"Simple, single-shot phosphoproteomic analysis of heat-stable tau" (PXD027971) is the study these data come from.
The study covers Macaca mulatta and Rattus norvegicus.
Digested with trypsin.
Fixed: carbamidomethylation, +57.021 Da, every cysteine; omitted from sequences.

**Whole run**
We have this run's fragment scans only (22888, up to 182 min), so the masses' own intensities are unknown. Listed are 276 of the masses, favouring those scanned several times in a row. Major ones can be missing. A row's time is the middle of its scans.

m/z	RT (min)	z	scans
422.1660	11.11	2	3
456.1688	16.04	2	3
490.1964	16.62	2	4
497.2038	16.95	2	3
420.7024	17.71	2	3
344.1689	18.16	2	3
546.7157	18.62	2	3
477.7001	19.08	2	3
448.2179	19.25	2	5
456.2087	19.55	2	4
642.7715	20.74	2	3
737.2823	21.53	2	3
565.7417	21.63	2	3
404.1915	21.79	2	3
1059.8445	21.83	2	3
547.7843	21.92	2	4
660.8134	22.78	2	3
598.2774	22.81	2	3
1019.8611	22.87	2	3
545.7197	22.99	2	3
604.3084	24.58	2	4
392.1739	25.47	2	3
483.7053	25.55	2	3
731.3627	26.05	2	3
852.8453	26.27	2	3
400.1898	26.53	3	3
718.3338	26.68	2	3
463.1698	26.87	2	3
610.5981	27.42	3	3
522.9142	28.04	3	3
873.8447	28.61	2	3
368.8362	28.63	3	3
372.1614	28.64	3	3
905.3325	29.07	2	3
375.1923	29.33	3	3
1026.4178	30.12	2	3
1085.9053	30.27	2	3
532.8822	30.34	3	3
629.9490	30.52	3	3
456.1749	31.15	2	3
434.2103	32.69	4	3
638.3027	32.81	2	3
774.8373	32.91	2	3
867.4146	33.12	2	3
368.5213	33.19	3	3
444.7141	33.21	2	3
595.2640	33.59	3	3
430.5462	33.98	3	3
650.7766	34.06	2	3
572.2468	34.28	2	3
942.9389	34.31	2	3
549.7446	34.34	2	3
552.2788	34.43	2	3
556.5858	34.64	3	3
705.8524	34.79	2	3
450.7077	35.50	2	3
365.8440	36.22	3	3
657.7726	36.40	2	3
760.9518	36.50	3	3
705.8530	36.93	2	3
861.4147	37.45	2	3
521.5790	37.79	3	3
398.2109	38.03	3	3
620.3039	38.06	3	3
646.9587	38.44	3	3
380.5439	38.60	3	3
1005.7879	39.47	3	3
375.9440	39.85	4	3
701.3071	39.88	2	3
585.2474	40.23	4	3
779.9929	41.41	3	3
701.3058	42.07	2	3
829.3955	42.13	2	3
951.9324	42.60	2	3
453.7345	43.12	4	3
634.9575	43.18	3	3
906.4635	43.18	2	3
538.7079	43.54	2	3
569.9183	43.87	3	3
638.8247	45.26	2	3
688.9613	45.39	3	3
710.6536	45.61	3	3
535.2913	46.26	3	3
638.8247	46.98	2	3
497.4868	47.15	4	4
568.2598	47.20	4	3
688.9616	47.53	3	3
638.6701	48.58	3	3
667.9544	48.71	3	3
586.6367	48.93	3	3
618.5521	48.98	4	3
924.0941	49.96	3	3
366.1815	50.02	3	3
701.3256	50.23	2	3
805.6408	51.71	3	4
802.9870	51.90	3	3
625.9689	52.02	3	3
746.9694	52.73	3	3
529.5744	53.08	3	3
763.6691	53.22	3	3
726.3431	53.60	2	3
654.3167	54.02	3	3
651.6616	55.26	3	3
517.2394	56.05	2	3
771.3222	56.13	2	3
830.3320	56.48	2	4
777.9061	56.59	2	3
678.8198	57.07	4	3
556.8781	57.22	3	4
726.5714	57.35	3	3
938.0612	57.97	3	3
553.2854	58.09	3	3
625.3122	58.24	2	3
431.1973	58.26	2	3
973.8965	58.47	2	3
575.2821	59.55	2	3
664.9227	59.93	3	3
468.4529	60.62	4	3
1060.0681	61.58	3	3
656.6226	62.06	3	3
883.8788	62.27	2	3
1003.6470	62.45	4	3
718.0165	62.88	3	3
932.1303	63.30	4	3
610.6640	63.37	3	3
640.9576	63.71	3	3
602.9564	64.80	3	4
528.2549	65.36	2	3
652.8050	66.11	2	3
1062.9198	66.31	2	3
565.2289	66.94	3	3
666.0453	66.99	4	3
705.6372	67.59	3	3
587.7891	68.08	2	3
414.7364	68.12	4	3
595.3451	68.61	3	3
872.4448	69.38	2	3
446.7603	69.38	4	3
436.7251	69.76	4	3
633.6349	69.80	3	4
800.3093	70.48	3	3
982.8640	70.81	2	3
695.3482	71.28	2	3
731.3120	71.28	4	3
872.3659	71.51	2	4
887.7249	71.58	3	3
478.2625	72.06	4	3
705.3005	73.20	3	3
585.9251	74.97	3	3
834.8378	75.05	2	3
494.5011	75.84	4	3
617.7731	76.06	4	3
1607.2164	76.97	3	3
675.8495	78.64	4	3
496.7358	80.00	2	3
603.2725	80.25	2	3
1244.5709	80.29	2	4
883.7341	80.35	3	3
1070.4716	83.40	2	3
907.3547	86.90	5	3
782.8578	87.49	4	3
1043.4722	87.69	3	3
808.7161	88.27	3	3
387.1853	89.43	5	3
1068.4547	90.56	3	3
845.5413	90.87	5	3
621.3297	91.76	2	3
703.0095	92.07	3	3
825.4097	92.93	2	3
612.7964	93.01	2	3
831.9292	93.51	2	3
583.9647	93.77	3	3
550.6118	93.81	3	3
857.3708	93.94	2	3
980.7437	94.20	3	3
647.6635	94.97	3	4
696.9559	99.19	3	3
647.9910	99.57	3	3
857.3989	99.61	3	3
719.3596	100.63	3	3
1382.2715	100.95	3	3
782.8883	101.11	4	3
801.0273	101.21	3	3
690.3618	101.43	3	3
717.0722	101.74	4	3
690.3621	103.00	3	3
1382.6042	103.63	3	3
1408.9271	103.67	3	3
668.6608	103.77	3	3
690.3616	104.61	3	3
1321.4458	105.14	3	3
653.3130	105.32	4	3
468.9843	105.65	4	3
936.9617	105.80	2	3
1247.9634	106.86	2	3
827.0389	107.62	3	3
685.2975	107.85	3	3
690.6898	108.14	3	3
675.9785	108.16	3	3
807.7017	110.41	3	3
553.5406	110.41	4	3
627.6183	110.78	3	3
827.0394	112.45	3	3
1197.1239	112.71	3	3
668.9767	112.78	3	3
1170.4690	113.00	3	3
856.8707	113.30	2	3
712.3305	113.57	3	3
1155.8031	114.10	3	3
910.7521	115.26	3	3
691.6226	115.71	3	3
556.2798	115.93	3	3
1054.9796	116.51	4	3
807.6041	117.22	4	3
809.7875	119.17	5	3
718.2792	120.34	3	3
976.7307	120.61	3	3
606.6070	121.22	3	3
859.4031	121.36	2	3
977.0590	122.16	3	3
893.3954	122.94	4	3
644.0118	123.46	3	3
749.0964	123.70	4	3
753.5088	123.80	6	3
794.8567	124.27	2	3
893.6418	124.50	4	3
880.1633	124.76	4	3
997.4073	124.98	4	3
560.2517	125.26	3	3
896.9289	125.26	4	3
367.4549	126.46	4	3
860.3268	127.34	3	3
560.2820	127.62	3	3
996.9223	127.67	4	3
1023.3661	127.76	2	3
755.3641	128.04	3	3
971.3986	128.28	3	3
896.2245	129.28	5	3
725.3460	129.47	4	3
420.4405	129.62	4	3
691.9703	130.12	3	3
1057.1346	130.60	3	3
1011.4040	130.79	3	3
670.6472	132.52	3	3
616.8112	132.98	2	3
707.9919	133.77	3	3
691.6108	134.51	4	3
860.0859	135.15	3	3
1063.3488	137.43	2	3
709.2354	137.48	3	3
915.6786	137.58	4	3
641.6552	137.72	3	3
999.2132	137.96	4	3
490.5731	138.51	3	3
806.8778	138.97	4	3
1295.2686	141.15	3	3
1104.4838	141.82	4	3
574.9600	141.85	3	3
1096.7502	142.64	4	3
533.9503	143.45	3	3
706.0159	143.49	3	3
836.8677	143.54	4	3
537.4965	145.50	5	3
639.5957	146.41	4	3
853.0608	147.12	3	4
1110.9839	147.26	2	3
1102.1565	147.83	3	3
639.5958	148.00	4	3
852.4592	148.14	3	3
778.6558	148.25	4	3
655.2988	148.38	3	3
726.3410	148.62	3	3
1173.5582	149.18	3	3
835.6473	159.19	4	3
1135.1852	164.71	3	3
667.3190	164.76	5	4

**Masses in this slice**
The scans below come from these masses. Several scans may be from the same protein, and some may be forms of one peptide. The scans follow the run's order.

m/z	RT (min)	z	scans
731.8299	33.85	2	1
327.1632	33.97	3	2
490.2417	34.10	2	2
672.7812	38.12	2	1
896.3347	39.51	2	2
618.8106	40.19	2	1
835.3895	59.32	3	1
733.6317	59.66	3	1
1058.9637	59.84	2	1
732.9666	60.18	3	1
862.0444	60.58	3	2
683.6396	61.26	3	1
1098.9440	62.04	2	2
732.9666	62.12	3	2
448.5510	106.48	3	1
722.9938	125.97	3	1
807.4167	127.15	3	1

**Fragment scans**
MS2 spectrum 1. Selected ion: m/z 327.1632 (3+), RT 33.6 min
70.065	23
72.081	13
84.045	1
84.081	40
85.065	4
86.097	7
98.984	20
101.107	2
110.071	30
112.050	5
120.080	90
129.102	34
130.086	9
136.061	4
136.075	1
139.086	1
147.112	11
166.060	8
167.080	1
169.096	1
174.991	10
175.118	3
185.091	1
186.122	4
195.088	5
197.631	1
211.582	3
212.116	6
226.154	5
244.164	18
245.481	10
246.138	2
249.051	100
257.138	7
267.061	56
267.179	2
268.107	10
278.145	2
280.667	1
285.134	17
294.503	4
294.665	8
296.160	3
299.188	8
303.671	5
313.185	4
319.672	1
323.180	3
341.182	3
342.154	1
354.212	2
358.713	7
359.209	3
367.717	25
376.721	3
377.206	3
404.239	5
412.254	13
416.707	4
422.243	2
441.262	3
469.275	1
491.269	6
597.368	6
Peak labels: [(147.112, "y1 +K"), (244.164, "y2 +P"), (416.707, "y7++"), (285.134, "b2 +FH"), (342.154, "b3 +G"), (129.102, "y1-H2O"), (130.086, "y1-NH3"), (226.154, "y2-H2O"), (313.185, "y3-H3PO4"), (412.254, "y4-H3PO4"), (597.368, "y6-H3PO4"), (299.188, "y6-H3PO4++"), (367.717, "y7-H3PO4++"), (257.138, "a2"), (294.503, "parent-H3PO4+++"), (186.122, "int. GK"), (195.088, "int. HG"), (323.180, "int. HGK"), (70.065, "immonium P"), (72.081, "immonium V"), (84.081, "immonium K-NH3"), (101.107, "immonium K"), (110.071, "immonium H"), (120.080, "immonium F")]
Peptide call: FHGKVS(+79.97)PK
Certainty: 99%

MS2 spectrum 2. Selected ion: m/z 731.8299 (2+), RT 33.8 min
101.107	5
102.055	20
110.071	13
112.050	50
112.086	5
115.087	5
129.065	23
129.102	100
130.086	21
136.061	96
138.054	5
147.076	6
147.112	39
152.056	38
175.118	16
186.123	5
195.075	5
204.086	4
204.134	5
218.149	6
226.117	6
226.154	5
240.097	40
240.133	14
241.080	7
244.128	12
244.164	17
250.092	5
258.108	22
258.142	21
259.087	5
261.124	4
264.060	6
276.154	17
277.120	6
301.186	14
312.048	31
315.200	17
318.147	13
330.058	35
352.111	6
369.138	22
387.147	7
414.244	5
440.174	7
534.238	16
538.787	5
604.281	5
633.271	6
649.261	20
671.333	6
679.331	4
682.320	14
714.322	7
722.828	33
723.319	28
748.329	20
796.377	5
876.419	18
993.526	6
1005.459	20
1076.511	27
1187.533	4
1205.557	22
Peak labels: [(147.112, "y1 +K"), (276.154, "y2 +E"), (534.238, "y4 +EE"), (649.261, "y5 +D"), (748.329, "y6 +V"), (876.419, "y7 +K"), (1005.459, "y8 +E"), (1076.511, "y9 +A"), (1205.557, "y10 +E"), (258.108, "b2 +EQ"), (387.147, "b3 +E"), (129.102, "y1-H2O"), (130.086, "y1-NH3"), (258.142, "y2-H2O"), (1187.533, "y10-H2O"), (240.097, "b2-H2O"), (241.080, "b2-NH3"), (369.138, "b3-H2O"), (440.174, "b4-H2O"), (796.377, "b7-H2O"), (102.055, "a1"), (722.828, "parent-H2O++"), (723.319, "parent-NH3++"), (101.107, "immonium K")]
Peptide call: EQEAEKVDEEEK
Certainty: 99%

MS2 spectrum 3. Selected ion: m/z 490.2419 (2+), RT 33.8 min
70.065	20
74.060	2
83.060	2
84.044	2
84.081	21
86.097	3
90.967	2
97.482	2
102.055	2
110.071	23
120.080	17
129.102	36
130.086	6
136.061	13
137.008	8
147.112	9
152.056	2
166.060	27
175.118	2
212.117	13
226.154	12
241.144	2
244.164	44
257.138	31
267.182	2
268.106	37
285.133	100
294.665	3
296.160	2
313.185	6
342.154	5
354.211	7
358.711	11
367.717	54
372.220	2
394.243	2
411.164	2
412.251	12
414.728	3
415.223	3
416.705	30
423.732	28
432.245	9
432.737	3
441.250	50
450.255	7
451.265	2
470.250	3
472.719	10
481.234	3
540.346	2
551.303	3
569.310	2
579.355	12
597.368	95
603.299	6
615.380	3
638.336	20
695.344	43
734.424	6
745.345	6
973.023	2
The same neutral mass as scan 1, in a different charge state and at about the same time. The peaks in common include scan 1's b2, b3, y1, y2 and y7++.
Peak labels: [(147.112, "y1 +K"), (244.164, "y2 +P"), (411.164, "y3 +S(+79.97)"), (695.344, "y6 +GKV"), (416.705, "y7++ +H"), (285.133, "b2 +FH"), (342.154, "b3 +G"), (470.250, "b4 +K"), (569.310, "b5 +V"), (129.102, "y1-H2O"), (130.086, "y1-NH3"), (226.154, "y2-H2O"), (313.185, "y3-H3PO4"), (412.251, "y4-H3PO4"), (540.346, "y5-H3PO4"), (597.368, "y6-H3PO4"), (734.424, "y7-H3PO4"), (367.717, "y7-H3PO4++"), (551.303, "b5-H2O"), (257.138, "a2"), (441.250, "parent-H3PO4++"), (481.234, "parent-H2O++"), (70.065, "immonium P"), (84.081, "immonium K-NH3"), (110.071, "immonium H"), (120.080, "immonium F")]
Peptide call: FHGKVS(+79.97)PK
Certainty: 99%

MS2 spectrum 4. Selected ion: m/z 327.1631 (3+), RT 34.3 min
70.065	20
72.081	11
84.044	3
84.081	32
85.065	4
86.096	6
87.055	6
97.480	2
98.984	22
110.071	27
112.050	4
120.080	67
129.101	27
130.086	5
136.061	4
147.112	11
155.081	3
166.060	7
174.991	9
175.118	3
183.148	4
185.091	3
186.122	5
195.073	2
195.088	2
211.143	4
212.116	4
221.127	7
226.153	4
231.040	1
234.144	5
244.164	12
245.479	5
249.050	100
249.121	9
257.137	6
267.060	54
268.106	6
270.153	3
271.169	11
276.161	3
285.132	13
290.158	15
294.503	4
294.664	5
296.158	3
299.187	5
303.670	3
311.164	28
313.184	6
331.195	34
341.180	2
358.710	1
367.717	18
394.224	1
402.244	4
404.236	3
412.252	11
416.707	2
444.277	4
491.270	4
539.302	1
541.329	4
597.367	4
Same precursor as scan 1. Shared peaks include scan 1's b2, y1, y2 and y7++.
Peak labels: [(147.112, "y1 +K"), (244.164, "y2 +P"), (416.707, "y7++"), (285.132, "b2 +FH"), (129.101, "y1-H2O"), (130.086, "y1-NH3"), (226.153, "y2-H2O"), (313.184, "y3-H3PO4"), (412.252, "y4-H3PO4"), (597.367, "y6-H3PO4"), (299.187, "y6-H3PO4++"), (367.717, "y7-H3PO4++"), (276.161, "b5-H2O++"), (257.137, "a2"), (294.503, "parent-H3PO4+++"), (70.065, "immonium P"), (72.081, "immonium V"), (84.081, "immonium K-NH3"), (110.071, "immonium H"), (120.080, "immonium F")]
Peptide call: FHGKVS(+79.97)PK
Certainty: 99%

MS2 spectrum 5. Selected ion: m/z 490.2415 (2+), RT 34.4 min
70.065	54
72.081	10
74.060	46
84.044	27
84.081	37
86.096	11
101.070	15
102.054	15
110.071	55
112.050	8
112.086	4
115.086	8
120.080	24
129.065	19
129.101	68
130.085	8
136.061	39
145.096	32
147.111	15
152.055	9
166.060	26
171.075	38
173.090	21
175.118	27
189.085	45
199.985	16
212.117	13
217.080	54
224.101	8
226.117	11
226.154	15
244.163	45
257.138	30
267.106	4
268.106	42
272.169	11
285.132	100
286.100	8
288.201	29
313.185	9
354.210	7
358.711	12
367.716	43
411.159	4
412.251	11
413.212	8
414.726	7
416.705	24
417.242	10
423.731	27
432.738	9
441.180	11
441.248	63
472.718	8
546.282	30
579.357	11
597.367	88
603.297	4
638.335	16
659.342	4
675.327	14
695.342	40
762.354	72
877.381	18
The same neutral mass as scan 1, in a different charge state. Recurring here: that scan's b2, y1, y2 and y7++.
Peak labels: [(147.111, "y1 +K"), (244.163, "y2 +P"), (411.159, "y3 +S(+79.97)"), (695.342, "y6 +GKV"), (416.705, "y7++ +H"), (285.132, "b2 +FH"), (129.101, "y1-H2O"), (130.085, "y1-NH3"), (226.154, "y2-H2O"), (313.185, "y3-H3PO4"), (412.251, "y4-H3PO4"), (597.367, "y6-H3PO4"), (367.716, "y7-H3PO4++"), (638.335, "b6-H3PO4"), (257.138, "a2"), (441.248, "parent-H3PO4++"), (70.065, "immonium P"), (72.081, "immonium V"), (84.081, "immonium K-NH3"), (110.071, "immonium H"), (120.080, "immonium F")]
Peptide call: FHGKVS(+79.97)PK
Certainty: 99%

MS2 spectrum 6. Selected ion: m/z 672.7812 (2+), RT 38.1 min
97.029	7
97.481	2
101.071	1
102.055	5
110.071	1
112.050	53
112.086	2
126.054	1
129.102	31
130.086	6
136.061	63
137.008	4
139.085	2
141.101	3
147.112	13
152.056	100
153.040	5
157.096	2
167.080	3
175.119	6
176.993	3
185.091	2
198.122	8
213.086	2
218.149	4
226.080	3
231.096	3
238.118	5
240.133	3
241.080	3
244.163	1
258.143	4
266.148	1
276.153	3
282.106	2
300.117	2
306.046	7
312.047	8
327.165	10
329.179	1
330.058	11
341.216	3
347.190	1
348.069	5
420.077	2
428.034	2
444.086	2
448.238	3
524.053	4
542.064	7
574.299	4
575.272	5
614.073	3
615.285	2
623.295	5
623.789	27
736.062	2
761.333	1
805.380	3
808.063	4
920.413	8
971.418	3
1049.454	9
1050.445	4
Peak labels: [(147.112, "y1 +K"), (276.153, "y2 +E"), (347.190, "y3 +A"), (448.238, "y4 +T"), (805.380, "y7 +DLE"), (920.413, "y8 +D"), (1049.454, "y9 +E"), (129.102, "y1-H2O"), (130.086, "y1-NH3"), (258.143, "y2-H2O"), (329.179, "y3-H2O"), (198.122, "b2-H3PO4"), (327.165, "b3-H3PO4"), (971.418, "b9-H3PO4"), (623.789, "parent-H3PO4++"), (102.055, "immonium E")]
Peptide call: S(+79.97)KEDDLETAEK
Certainty: 99%

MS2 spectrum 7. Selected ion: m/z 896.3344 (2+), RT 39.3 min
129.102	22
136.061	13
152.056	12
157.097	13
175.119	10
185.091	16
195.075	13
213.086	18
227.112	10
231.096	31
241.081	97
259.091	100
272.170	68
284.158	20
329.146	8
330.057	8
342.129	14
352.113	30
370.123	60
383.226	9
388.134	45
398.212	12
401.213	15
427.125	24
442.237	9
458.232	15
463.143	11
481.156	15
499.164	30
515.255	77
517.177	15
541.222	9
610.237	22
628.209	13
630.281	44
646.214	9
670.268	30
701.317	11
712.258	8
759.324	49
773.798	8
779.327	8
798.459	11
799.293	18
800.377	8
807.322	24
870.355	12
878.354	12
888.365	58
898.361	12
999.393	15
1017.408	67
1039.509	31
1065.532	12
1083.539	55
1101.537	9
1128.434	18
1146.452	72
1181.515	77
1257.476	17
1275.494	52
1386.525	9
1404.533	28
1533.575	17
Peak labels: [(401.213, "y3 +PRE"), (458.232, "y4 +G"), (515.255, "y5 +G"), (630.281, "y6 +D"), (759.324, "y7 +E"), (888.365, "y8 +E"), (1017.408, "y9 +E"), (1146.452, "y10 +E"), (1275.494, "y11 +E"), (1404.533, "y12 +E"), (1533.575, "y13 +E"), (259.091, "b2 +EE"), (388.134, "b3 +E"), (517.177, "b4 +E"), (646.214, "b5 +E"), (870.355, "y8-H2O"), (999.393, "y9-H2O"), (1128.434, "y10-H2O"), (1257.476, "y11-H2O"), (1386.525, "y12-H2O"), (241.081, "b2-H2O"), (370.123, "b3-H2O"), (499.164, "b4-H2O"), (628.209, "b5-H2O"), (231.096, "a2")]
Peptide call: EEEEEEEEEDGGPRE
Certainty: 99%

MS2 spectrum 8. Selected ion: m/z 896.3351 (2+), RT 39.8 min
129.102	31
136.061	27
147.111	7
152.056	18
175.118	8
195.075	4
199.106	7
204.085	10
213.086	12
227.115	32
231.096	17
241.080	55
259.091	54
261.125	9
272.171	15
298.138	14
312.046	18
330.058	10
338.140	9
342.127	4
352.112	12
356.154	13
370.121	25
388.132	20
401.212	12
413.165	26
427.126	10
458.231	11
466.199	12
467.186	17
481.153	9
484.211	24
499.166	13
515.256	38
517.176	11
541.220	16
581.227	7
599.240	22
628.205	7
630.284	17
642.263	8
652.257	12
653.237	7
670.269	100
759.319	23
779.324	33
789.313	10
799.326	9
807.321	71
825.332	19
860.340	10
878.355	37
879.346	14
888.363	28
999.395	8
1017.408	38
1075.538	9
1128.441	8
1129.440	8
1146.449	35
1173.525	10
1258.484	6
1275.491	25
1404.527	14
Same precursor as scan 7. Recurring here: that scan's y5, y6, y7, y8, y9, y10, y11 and y12.
Peak labels: [(401.212, "y3 +PRE"), (458.231, "y4 +G"), (515.256, "y5 +G"), (630.284, "y6 +D"), (759.319, "y7 +E"), (888.363, "y8 +E"), (1017.408, "y9 +E"), (1146.449, "y10 +E"), (1275.491, "y11 +E"), (1404.527, "y12 +E"), (259.091, "b2 +EE"), (388.132, "b3 +E"), (517.176, "b4 +E"), (999.395, "y9-H2O"), (1128.441, "y10-H2O"), (241.080, "b2-H2O"), (370.121, "b3-H2O"), (499.166, "b4-H2O"), (628.205, "b5-H2O"), (231.096, "a2"), (1129.440, "y10-H2O iso1")]
Peptide call: EEEEEEEEEDGGPRE
Certainty: 99%

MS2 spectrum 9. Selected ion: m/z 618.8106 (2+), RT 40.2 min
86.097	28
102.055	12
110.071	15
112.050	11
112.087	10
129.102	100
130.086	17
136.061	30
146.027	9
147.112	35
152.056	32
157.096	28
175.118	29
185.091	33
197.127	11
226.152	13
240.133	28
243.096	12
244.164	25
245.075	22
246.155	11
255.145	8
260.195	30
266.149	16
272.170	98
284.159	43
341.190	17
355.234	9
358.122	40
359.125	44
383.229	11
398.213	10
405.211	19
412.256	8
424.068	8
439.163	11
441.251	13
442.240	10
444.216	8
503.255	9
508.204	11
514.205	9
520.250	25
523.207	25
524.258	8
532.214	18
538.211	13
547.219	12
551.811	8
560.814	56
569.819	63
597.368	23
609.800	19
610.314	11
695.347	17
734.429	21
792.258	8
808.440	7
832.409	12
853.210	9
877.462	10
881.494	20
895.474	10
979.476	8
Compared with scan 3, the neutral mass is about 257.14 Da heavier. Shared peaks include that scan's y1, y2 and y6.
Peak labels: [(147.112, "y1 +K"), (244.164, "y2 +P"), (695.347, "y6"), (832.409, "y7 +H"), (979.476, "y8 +F"), (405.211, "b3 +EKF"), (129.102, "y1-H2O"), (130.086, "y1-NH3"), (412.256, "y4-H3PO4"), (597.368, "y6-H3PO4"), (734.429, "y7-H3PO4"), (881.494, "y8-H3PO4"), (441.251, "y8-H3PO4++"), (240.133, "b2-H2O"), (524.258, "b4-H2O"), (808.440, "b7-H2O"), (895.474, "b8-H3PO4"), (102.055, "a1"), (569.819, "parent-H3PO4++"), (609.800, "parent-H2O++"), (110.071, "immonium H")]
Peptide call: EKFHGKVS(+79.97)PK
Certainty: 99%

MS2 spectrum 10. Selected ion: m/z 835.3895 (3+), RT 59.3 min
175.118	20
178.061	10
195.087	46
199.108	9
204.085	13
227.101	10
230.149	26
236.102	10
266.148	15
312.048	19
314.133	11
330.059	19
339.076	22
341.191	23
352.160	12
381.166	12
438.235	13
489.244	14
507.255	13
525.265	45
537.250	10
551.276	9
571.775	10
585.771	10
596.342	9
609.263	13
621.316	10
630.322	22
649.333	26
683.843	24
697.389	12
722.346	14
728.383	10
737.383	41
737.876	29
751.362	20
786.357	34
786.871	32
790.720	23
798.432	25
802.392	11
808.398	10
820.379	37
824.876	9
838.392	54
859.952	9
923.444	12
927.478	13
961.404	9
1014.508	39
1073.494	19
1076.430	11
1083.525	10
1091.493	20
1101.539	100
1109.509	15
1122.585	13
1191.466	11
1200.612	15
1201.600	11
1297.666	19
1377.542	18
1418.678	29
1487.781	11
Peak labels: [(596.342, "y5"), (697.389, "y6 +T"), (798.432, "y7 +T"), (927.478, "y8 +E"), (1014.508, "y9 +S"), (1101.539, "y10 +S"), (551.276, "y10++"), (1200.612, "y11 +V"), (1297.666, "y12 +P"), (649.333, "y12++"), (824.876, "y15++ +PSS(+79.97)"), (227.101, "b2 +EP"), (1083.525, "y10-H2O"), (683.843, "y13-H3PO4++"), (438.235, "b4-H2O"), (525.265, "b5-H2O"), (751.362, "b7-H2O"), (838.392, "b8-H2O"), (1109.509, "b11-H3PO4"), (199.108, "a2"), (314.133, "int. SPE")]
Peptide call: EPTKSPESPSS(+79.97)PVSSETTSSFKK
Certainty: 85%
Not ruled out: EPTKS(+79.97)PESPSSPVSSETTSSFKK (confidence 5%)

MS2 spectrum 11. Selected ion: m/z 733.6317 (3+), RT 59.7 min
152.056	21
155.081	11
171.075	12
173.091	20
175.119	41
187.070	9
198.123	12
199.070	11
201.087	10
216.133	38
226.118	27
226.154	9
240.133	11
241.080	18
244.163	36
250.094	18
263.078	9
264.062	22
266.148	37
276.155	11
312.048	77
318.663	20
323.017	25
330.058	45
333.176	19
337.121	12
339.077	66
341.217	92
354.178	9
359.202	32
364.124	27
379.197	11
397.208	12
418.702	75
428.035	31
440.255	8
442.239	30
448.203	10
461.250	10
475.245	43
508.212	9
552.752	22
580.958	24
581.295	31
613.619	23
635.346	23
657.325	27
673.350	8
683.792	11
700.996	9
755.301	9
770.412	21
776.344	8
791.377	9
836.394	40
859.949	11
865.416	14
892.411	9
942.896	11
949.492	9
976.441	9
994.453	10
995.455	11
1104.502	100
Peak labels: [(276.155, "y2 +EK"), (333.176, "y3 +G"), (448.203, "y4 +D"), (155.081, "b2 +GP"), (397.208, "b4 +LE"), (994.453, "b10"), (776.344, "y8-H3PO4"), (379.197, "b4-H2O"), (976.441, "b10-H2O"), (995.455, "b10 iso1")]
Peptide call: GPLEAPQDGEAEEGT(+79.97)TSDGEK with an M+2 precursor
Certainty: 40%
Not ruled out: GPLEAPQDGEAEEGTTS(+79.97)DGEK with an M+2 precursor (confidence 30%); GPLEAPQDGEAEEGTT(+79.97)SDGEK with an M+2 precursor (confidence 20%)

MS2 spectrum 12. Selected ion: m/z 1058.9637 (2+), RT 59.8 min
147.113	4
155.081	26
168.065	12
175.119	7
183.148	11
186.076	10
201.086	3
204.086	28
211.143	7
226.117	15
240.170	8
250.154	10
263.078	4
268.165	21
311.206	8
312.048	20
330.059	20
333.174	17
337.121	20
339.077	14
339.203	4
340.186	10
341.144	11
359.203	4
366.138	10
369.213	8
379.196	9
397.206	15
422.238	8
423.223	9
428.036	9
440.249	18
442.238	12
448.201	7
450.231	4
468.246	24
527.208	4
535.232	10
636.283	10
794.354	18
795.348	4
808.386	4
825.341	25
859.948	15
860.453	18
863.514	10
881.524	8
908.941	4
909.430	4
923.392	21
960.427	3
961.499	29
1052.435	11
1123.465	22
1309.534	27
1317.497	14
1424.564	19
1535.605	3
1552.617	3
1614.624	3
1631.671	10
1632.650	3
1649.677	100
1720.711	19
Peak labels: [(147.113, "y1 +K"), (333.174, "y3 +GE"), (448.201, "y4 +D"), (535.232, "y5 +S"), (636.283, "y6 +T"), (794.354, "y8 +GT"), (923.392, "y9 +E"), (1052.435, "y10 +E"), (1123.465, "y11 +A"), (1309.534, "y13 +GE"), (1424.564, "y14 +D"), (1552.617, "y15 +Q"), (1649.677, "y16 +P"), (825.341, "y16++"), (1720.711, "y17 +A"), (155.081, "b2 +GP"), (268.165, "b3 +L"), (397.206, "b4 +E"), (468.246, "b5 +A"), (808.386, "b8 +PQD"), (1535.605, "y15-NH3"), (1631.671, "y16-H2O"), (1632.650, "y16-NH3"), (250.154, "b3-H2O"), (379.196, "b4-H2O"), (450.231, "b5-H2O"), (240.170, "a3"), (369.213, "a4"), (440.249, "a5"), (183.148, "int. PL-CO"), (201.086, "int. EA"), (211.143, "int. PL"), (226.117, "int. PQ"), (340.186, "int. PLE"), (341.144, "int. PQD"), (527.208, "int. PQDGE")]
Peptide call: GPLEAPQDGEAEEGTTSDGEK
Certainty: 99%

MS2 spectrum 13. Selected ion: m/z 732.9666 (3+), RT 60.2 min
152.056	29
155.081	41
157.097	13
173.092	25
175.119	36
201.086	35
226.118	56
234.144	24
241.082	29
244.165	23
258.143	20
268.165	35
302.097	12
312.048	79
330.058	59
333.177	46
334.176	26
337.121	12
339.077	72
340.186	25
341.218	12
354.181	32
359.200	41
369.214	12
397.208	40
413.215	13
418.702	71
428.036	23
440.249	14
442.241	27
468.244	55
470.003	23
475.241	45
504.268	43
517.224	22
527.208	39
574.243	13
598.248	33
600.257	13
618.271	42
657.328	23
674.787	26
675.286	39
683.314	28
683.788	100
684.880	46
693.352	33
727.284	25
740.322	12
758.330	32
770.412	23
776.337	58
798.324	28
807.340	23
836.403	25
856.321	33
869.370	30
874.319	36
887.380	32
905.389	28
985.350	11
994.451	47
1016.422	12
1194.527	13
Relative to scan 12, the neutral mass is about 79.97 Da heavier. The peaks in common include scan 12's b2, b3, b4, b5 and y3. Moved by the same mass: that scan's y8 to 874.319.
Peak labels: [(333.177, "y3 +GEK"), (874.319, "y8"), (155.081, "b2 +GP"), (268.165, "b3 +L"), (397.208, "b4 +E"), (468.244, "b5 +A"), (693.352, "b7 +PQ"), (994.451, "b10 +DGE"), (1194.527, "b12 +AE"), (258.143, "y2-H2O"), (517.224, "y5-H3PO4"), (618.271, "y6-H3PO4"), (776.337, "y8-H3PO4"), (905.389, "y9-H3PO4"), (985.350, "y9-H2O"), (369.214, "a4"), (440.249, "a5"), (727.284, "parent-NH3+++"), (302.097, "int. DGE"), (340.186, "int. PLE"), (527.208, "int. PQDGE"), (598.248, "int. PQDGEA")]
Peptide call: GPLEAPQDGEAEEGTTS(+79.97)DGEK
Certainty: 95%
Not ruled out: GPLEAPQDGEAEEGTT(+79.97)SDGEK (confidence 5%)

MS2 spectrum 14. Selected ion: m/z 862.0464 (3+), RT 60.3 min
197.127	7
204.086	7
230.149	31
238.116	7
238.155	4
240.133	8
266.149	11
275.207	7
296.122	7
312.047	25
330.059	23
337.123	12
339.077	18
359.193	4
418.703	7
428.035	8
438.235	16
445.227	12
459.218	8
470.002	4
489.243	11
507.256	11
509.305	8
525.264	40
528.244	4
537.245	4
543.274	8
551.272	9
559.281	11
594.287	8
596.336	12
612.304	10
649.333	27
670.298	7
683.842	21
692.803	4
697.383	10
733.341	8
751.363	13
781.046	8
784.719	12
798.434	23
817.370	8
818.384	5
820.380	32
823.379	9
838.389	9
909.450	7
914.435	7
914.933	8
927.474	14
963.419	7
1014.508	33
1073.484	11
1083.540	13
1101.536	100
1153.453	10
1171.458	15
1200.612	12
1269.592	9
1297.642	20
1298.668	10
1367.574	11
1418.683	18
Compared with scan 10, the neutral mass is about 79.97 Da heavier. The peaks in common include scan 10's y6, y7, y8, y9, y10, y10++, y11 and y12++.
Peak labels: [(275.207, "y2 +KK"), (509.305, "y4 +SF"), (596.336, "y5 +S"), (697.383, "y6 +T"), (798.434, "y7 +T"), (927.474, "y8 +E"), (1014.508, "y9 +S"), (1101.536, "y10 +S"), (551.272, "y10++"), (1200.612, "y11 +V"), (649.333, "y12++ +P"), (543.274, "b5"), (683.842, "y13-H3PO4++"), (438.235, "b4-H2O"), (525.264, "b5-H2O"), (751.363, "b7-H2O"), (838.389, "b8-H3PO4"), (197.127, "int. PV"), (230.149, "int. TK")]
Peptide call: EPTKSPES(+79.97)PSS(+79.97)PVSSETTSSFKK
Certainty: 75%
Not ruled out: EPTKS(+79.97)PESPSS(+79.97)PVSSETTSSFKK (confidence 10%); EPTKSPESPS(+79.97)S(+79.97)PVSSETTSSFKK (confidence 10%)

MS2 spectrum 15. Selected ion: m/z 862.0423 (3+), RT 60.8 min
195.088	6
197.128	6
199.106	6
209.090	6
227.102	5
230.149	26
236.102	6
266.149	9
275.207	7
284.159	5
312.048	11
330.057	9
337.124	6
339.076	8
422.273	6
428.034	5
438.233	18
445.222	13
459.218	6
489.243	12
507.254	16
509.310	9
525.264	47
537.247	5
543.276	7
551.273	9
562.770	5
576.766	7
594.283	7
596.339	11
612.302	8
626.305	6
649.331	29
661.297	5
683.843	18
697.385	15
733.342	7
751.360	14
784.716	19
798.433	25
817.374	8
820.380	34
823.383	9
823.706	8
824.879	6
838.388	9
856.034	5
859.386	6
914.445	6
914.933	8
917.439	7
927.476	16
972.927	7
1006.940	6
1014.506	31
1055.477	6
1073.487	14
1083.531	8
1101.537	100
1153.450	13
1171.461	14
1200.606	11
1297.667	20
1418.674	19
Relative to scan 10, this peptide measures about 79.96 Da heavier. The peaks in common include scan 10's y8, y9, y10, y10++, y11, y12, y12++ and y15++.
Peak labels: [(275.207, "y2 +KK"), (422.273, "y3 +F"), (509.310, "y4 +S"), (596.339, "y5 +S"), (697.385, "y6 +T"), (798.433, "y7 +T"), (927.476, "y8 +E"), (1014.506, "y9 +S"), (1101.537, "y10 +S"), (551.273, "y10++"), (1200.606, "y11 +V"), (1297.667, "y12 +P"), (649.331, "y12++"), (824.879, "y15++ +PSS(+79.97)"), (227.102, "b2 +EP"), (543.276, "b5 +TKS"), (1083.531, "y10-H2O"), (683.843, "y13-H3PO4++"), (859.386, "y16-H3PO4++"), (209.090, "b2-H2O"), (438.233, "b4-H2O"), (525.264, "b5-H2O"), (751.360, "b7-H2O"), (838.388, "b8-H3PO4"), (199.106, "a2"), (856.034, "parent-H2O+++"), (197.128, "int. PV"), (230.149, "int. TK"), (266.149, "int. PVS-H2O"), (284.159, "int. PVS")]
Peptide call: EPTKSPES(+79.97)PSS(+79.97)PVSSETTSSFKK
Certainty: 95%

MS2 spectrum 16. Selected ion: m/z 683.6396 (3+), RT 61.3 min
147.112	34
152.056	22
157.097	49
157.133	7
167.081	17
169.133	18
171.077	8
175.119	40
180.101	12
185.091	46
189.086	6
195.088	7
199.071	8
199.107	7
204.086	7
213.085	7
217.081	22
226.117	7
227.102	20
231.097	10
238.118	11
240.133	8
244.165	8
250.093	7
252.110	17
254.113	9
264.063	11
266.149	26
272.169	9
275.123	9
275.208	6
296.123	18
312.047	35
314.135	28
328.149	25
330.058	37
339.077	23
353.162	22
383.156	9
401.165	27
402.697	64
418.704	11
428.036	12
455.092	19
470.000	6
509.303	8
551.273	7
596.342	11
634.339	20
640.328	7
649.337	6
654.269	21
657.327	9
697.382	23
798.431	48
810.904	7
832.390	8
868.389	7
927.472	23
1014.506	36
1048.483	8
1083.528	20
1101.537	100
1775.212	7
Compared with scan 10, this peptide measures about 455.25 Da lighter. The peaks in common include that scan's y5, y6, y7, y8, y9, y10, y10++ and y12++.
Peak labels: [(147.112, "y1 +K"), (275.208, "y2 +K"), (509.303, "y4 +SF"), (596.342, "y5 +S"), (697.382, "y6 +T"), (798.431, "y7 +T"), (927.472, "y8 +E"), (1014.506, "y9 +S"), (1101.537, "y10 +S"), (551.273, "y10++"), (649.337, "y12++ +PV"), (868.389, "y16++"), (185.091, "b2 +SP"), (314.135, "b3 +E"), (401.165, "b4 +S"), (1083.528, "y10-H2O"), (640.328, "y12-H2O++"), (167.081, "b2-H2O"), (296.123, "b3-H2O"), (383.156, "b4-H2O"), (654.269, "b7-H3PO4"), (157.097, "a2"), (171.077, "int. TS-H2O"), (189.086, "int. TS"), (199.071, "int. ES-H2O"), (199.107, "int. PE-CO"), (213.085, "int. ET-H2O"), (217.081, "int. ES"), (227.102, "int. PE"), (231.097, "int. ET")]
Peptide call: SPESPSS(+79.97)PVSSETTSSFKK
Certainty: 70%
Not ruled out: SPESPS(+79.97)SPVSSETTSSFKK (confidence 25%)

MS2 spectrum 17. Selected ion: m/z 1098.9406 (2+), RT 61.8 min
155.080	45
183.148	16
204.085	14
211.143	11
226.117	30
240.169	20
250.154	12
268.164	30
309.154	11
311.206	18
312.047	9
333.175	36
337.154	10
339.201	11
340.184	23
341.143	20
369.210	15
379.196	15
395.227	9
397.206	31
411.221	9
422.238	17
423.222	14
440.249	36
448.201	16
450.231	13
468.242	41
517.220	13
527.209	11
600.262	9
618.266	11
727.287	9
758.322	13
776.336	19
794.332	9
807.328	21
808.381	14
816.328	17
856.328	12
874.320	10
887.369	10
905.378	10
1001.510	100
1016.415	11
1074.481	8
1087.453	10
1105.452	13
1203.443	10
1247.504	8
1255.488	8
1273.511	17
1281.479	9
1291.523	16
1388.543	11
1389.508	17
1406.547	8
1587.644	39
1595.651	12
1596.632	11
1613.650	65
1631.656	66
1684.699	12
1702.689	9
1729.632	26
The same neutral mass as scan 13, in a different charge state, but 2 min later. Shared peaks include that scan's b2, b3, b4, b5, y3 and y8.
Peak labels: [(333.175, "y3 +GEK"), (448.201, "y4 +D"), (874.320, "y8"), (1203.443, "y11 +AEE"), (1389.508, "y13 +GE"), (1729.632, "y16 +PQD"), (155.080, "b2 +GP"), (268.164, "b3 +L"), (397.206, "b4 +E"), (468.242, "b5 +A"), (808.381, "b8 +PQD"), (517.220, "y5-H3PO4"), (618.266, "y6-H3PO4"), (776.336, "y8-H3PO4"), (905.378, "y9-H3PO4"), (1105.452, "y11-H3PO4"), (1291.523, "y13-H3PO4"), (1406.547, "y14-H3PO4"), (1631.656, "y16-H3PO4"), (816.328, "y16-H3PO4++"), (1702.689, "y17-H3PO4"), (250.154, "b3-H2O"), (379.196, "b4-H2O"), (450.231, "b5-H2O"), (240.169, "a3"), (369.210, "a4"), (440.249, "a5"), (183.148, "int. PL-CO"), (211.143, "int. PL"), (226.117, "int. PQ"), (340.184, "int. PLE"), (341.143, "int. PQD"), (411.221, "int. PLEA"), (527.209, "int. PQDGE")]
Peptide call: GPLEAPQDGEAEEGTTS(+79.97)DGEK
Certainty: 90%
Not ruled out: GPLEAPQDGEAEEGTT(+79.97)SDGEK (confidence 5%)

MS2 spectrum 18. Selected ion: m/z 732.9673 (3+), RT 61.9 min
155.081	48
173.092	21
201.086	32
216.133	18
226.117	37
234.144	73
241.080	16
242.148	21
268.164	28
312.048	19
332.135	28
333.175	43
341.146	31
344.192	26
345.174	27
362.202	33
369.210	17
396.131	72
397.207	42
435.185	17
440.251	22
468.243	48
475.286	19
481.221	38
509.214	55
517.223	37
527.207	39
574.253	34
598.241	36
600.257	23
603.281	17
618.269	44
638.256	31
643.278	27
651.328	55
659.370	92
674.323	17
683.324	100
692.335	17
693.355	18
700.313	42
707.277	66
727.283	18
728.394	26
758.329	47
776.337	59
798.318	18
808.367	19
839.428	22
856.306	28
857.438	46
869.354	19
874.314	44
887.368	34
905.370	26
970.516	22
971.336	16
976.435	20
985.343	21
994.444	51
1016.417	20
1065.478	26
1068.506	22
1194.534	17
Same precursor as scan 13, but 2 min later. Recurring here: that scan's b2, b3, b4, b5, b7, b10, y3 and y8.
Peak labels: [(333.175, "y3 +GEK"), (874.314, "y8"), (155.081, "b2 +GP"), (268.164, "b3 +L"), (397.207, "b4 +E"), (468.243, "b5 +A"), (693.355, "b7 +PQ"), (994.444, "b10 +DGE"), (1065.478, "b11 +A"), (517.223, "y5-H3PO4"), (618.269, "y6-H3PO4"), (776.337, "y8-H3PO4"), (856.306, "y8-H2O"), (985.343, "y9-H2O"), (976.435, "b10-H2O"), (369.210, "a4"), (440.251, "a5"), (727.283, "parent-NH3+++"), (341.146, "int. PQD"), (527.207, "int. PQDGE"), (598.241, "int. PQDGEA")]
Peptide call: GPLEAPQDGEAEEGTTS(+79.97)DGEK
Certainty: 95%

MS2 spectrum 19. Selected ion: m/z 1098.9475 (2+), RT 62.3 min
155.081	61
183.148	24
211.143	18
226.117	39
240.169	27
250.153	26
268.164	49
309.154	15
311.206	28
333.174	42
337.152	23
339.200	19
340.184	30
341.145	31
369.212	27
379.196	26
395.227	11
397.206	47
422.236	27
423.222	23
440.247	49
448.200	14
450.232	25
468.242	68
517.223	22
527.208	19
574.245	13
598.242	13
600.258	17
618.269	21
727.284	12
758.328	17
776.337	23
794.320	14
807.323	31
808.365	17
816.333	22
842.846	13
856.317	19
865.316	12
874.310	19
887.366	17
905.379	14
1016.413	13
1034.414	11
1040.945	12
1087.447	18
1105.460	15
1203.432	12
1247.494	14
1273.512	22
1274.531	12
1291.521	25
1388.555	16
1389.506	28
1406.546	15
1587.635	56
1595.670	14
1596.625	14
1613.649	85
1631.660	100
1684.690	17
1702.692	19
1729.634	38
The same neutral mass as scan 18, in a different charge state and at about the same time. Recurring here: scan 18's b2, b3, b4, b5, y3 and y8.
Peak labels: [(333.174, "y3 +GEK"), (448.200, "y4 +D"), (874.310, "y8"), (1203.432, "y11 +AEE"), (1389.506, "y13 +GE"), (1729.634, "y16 +PQD"), (865.316, "y16++"), (155.081, "b2 +GP"), (268.164, "b3 +L"), (397.206, "b4 +E"), (468.242, "b5 +A"), (517.223, "y5-H3PO4"), (618.269, "y6-H3PO4"), (776.337, "y8-H3PO4"), (905.379, "y9-H3PO4"), (1034.414, "y10-H3PO4"), (1105.460, "y11-H3PO4"), (1291.521, "y13-H3PO4"), (1406.546, "y14-H3PO4"), (1631.660, "y16-H3PO4"), (816.333, "y16-H3PO4++"), (1702.692, "y17-H3PO4"), (250.153, "b3-H2O"), (379.196, "b4-H2O"), (450.232, "b5-H2O"), (240.169, "a3"), (369.212, "a4"), (440.247, "a5"), (183.148, "int. PL-CO"), (211.143, "int. PL"), (226.117, "int. PQ"), (340.184, "int. PLE"), (341.145, "int. PQD"), (527.208, "int. PQDGE"), (598.242, "int. PQDGEA")]
Peptide call: GPLEAPQDGEAEEGTTS(+79.97)DGEK
Certainty: 90%
Not ruled out: GPLEAPQDGEAEEGTT(+79.97)SDGEK (confidence 5%)

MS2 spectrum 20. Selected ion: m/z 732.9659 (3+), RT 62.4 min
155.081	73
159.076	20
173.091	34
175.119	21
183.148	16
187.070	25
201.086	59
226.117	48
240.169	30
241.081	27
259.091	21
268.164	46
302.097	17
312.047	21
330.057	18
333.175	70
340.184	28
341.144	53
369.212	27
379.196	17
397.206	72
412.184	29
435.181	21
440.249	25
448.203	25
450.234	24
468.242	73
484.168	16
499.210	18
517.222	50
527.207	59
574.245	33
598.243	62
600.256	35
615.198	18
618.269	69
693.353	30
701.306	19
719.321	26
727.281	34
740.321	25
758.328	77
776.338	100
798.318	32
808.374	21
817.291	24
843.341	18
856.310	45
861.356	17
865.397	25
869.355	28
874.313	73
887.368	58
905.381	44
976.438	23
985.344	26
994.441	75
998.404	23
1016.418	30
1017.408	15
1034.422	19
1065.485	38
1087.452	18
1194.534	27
Same precursor as scan 13, but 2 min later. The peaks in common include that scan's b2, b3, b4, b5, b7, b10, y3 and y8.
Peak labels: [(333.175, "y3 +GEK"), (448.203, "y4 +D"), (615.198, "y5 +S(+79.97)"), (817.291, "y7 +TT"), (874.313, "y8 +G"), (155.081, "b2 +GP"), (268.164, "b3 +L"), (397.206, "b4 +E"), (468.242, "b5 +A"), (693.353, "b7 +PQ"), (808.374, "b8 +D"), (865.397, "b9 +G"), (994.441, "b10 +E"), (1065.485, "b11 +A"), (517.222, "y5-H3PO4"), (618.269, "y6-H3PO4"), (719.321, "y7-H3PO4"), (776.338, "y8-H3PO4"), (856.310, "y8-H2O"), (905.381, "y9-H3PO4"), (985.344, "y9-H2O"), (1034.422, "y10-H3PO4"), (379.196, "b4-H2O"), (450.234, "b5-H2O"), (976.438, "b10-H2O"), (240.169, "a3"), (369.212, "a4"), (440.249, "a5"), (727.281, "parent-NH3+++"), (159.076, "int. GT"), (173.091, "int. EA-CO"), (187.070, "int. GE"), (201.086, "int. EA"), (226.117, "int. PQ"), (241.081, "int. EE-H2O"), (259.091, "int. EE"), (302.097, "int. DGE"), (340.184, "int. PLE"), (341.144, "int. PQD"), (527.207, "int. PQDGE"), (598.243, "int. PQDGEA")]
Peptide call: GPLEAPQDGEAEEGTTS(+79.97)DGEK
Certainty: 99%

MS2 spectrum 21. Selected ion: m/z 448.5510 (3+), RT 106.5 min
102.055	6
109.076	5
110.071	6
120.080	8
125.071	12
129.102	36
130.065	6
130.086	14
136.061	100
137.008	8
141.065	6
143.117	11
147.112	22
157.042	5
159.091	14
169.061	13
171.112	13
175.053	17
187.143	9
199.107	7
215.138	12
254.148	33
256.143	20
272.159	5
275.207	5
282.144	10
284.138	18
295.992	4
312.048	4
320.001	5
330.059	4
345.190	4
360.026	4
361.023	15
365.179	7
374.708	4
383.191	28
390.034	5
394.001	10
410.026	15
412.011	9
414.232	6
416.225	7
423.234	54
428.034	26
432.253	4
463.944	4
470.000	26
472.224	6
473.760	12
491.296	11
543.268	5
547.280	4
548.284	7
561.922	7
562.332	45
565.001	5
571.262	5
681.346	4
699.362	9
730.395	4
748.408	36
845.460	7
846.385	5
Peak labels: [(147.112, "y1 +K"), (275.207, "y2 +K"), (846.385, "y6"), (472.224, "y7++ +P"), (129.102, "y1-H2O"), (130.086, "y1-NH3"), (491.296, "y4-H3PO4"), (571.262, "y4-H2O"), (562.332, "y5-H3PO4"), (748.408, "y6-H3PO4"), (374.708, "y6-H3PO4++"), (845.460, "y7-H3PO4"), (423.234, "y7-H3PO4++"), (473.760, "y8-H3PO4++"), (169.061, "b2-H2O"), (282.144, "b3-H2O"), (383.191, "b4-H2O"), (102.055, "a1"), (272.159, "a3"), (120.080, "immonium F"), (159.091, "immonium W")]
Peptide call: EGITPWAS(+79.97)FKK
Certainty: 99%

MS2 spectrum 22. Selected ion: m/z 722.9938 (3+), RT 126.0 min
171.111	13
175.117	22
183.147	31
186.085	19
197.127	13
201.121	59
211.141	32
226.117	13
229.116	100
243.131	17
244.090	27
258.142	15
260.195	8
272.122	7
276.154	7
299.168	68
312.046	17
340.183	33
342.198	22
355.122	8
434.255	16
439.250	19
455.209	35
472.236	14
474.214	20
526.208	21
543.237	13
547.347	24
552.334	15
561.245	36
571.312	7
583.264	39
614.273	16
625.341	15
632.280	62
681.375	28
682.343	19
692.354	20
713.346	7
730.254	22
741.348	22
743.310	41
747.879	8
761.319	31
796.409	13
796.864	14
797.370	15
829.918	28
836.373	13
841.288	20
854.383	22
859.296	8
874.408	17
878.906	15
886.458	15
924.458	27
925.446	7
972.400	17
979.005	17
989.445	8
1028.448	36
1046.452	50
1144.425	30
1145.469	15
Peak labels: [(276.154, "y2 +EK"), (730.254, "y6"), (859.296, "y7 +E"), (1144.425, "y10 +GDL"), (229.116, "b2 +VE"), (342.198, "b3 +L"), (439.250, "b4 +P"), (552.334, "b5 +L"), (681.375, "b6 +E"), (796.409, "b7 +D"), (924.458, "b8 +Q"), (258.142, "y2-H2O"), (474.214, "y4-H3PO4"), (561.245, "y5-H3PO4"), (632.280, "y6-H3PO4"), (761.319, "y7-H3PO4"), (841.288, "y7-H2O"), (874.408, "y8-H3PO4"), (989.445, "y9-H3PO4"), (1046.452, "y10-H3PO4"), (201.121, "a2"), (183.147, "int. LP-CO"), (211.141, "int. LP"), (243.131, "int. EL"), (244.090, "int. DQ"), (272.122, "int. VGD"), (340.183, "int. ELP"), (455.209, "int. PLED"), (583.264, "int. PLEDQ")]
Peptide call: VELPLEDQVGDLEASS(+79.97)EEK
Certainty: 95%

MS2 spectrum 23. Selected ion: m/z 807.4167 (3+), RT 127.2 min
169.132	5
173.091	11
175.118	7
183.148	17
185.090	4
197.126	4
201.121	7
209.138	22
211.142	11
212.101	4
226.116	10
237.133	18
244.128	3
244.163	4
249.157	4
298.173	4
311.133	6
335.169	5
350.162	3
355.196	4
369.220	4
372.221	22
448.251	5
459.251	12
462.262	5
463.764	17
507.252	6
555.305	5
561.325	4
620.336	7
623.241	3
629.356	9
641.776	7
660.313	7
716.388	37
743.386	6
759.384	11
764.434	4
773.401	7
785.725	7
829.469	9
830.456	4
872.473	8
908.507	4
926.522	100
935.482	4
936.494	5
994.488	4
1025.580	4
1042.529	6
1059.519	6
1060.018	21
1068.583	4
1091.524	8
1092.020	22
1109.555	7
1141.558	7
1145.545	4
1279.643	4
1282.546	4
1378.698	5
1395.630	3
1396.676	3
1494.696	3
Peak labels: [(372.221, "y3 +PQK"), (459.251, "y4 +S"), (629.356, "y6 +GL"), (716.388, "y7 +S"), (829.469, "y8 +L"), (926.522, "y9 +P"), (463.764, "y9++"), (1025.580, "y10 +V"), (173.091, "b2 +TA"), (623.241, "b6"), (1282.546, "b12"), (641.776, "b12++"), (1395.630, "b13 +L"), (1494.696, "b14 +V"), (355.196, "y3-NH3"), (555.305, "y5-NH3"), (908.507, "y9-H2O"), (561.325, "y11-NH3++"), (169.132, "int. PV-CO"), (183.148, "int. PL-CO"), (185.090, "int. SP"), (197.126, "int. PV"), (201.121, "int. LS"), (211.142, "int. PL"), (226.116, "int. PQ"), (244.128, "int. DK"), (298.173, "int. PLS")]
Peptide call: TASS(+79.97)PVLSDKTDLVPLSGLSPQK
Certainty: 70%
Not ruled out: TAS(+79.97)SPVLSDKTDLVPLSGLSPQK (confidence 15%); other (confidence 15%)

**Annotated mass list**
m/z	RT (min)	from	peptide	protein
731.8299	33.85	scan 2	EQEAEKVDEEEK	Akap12
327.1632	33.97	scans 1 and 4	FHGKVS(+79.97)PK	Shfl
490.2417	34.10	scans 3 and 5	FHGKVS(+79.97)PK	Shfl
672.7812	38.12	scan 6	S(+79.97)KEDDLETAEK	Akap12
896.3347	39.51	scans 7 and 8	EEEEEEEEEDGGPRE	Shfl
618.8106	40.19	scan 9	EKFHGKVS(+79.97)PK	Shfl
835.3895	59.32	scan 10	EPTKSPESPSS(+79.97)PVSSETTSSFKK (site uncertain)	Akap12
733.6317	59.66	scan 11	GPLEAPQDGEAEEGT(+79.97)TSDGEK with an M+2 precursor (site uncertain)	Akap12
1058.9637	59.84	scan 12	GPLEAPQDGEAEEGTTSDGEK	Akap12
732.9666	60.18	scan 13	GPLEAPQDGEAEEGTTS(+79.97)DGEK (site uncertain)	Akap12
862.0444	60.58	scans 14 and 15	EPTKSPES(+79.97)PSS(+79.97)PVSSETTSSFKK	Akap12
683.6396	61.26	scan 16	SPESPSS(+79.97)PVSSETTSSFKK (site uncertain)	Akap12
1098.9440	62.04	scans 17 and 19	GPLEAPQDGEAEEGTTS(+79.97)DGEK (site uncertain)	Akap12
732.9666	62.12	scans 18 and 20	GPLEAPQDGEAEEGTTS(+79.97)DGEK	Akap12
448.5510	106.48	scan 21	EGITPWAS(+79.97)FKK	Akap12
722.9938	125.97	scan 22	VELPLEDQVGDLEASS(+79.97)EEK	Akap12
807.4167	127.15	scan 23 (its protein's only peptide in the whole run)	TASS(+79.97)PVLSDKTDLVPLSGLSPQK (site uncertain)	Akap6 (rests on one peptide)

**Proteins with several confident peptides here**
- Scans 1, 3, 4, 5, 7, 8 and 9: 3 peptides of Shiftless antiviral inhibitor of ribosomal frameshifting (Shfl, A0A8I6AM91, Rattus norvegicus). These scans cover residues 17-26 and 269-283 of its 283 residues.
- Scans 2, 6, 10, 11, 12, 13, 14, 15, 16, 17, 18, 19, 20, 21 and 22: 7 peptides of A-kinase anchor protein 12 (Akap12, Q5QD51, Rattus norvegicus). These scans cover residues 264-286, 304-314, 317-328, 356-374, 569-589 and 592-602 of its 1687 residues.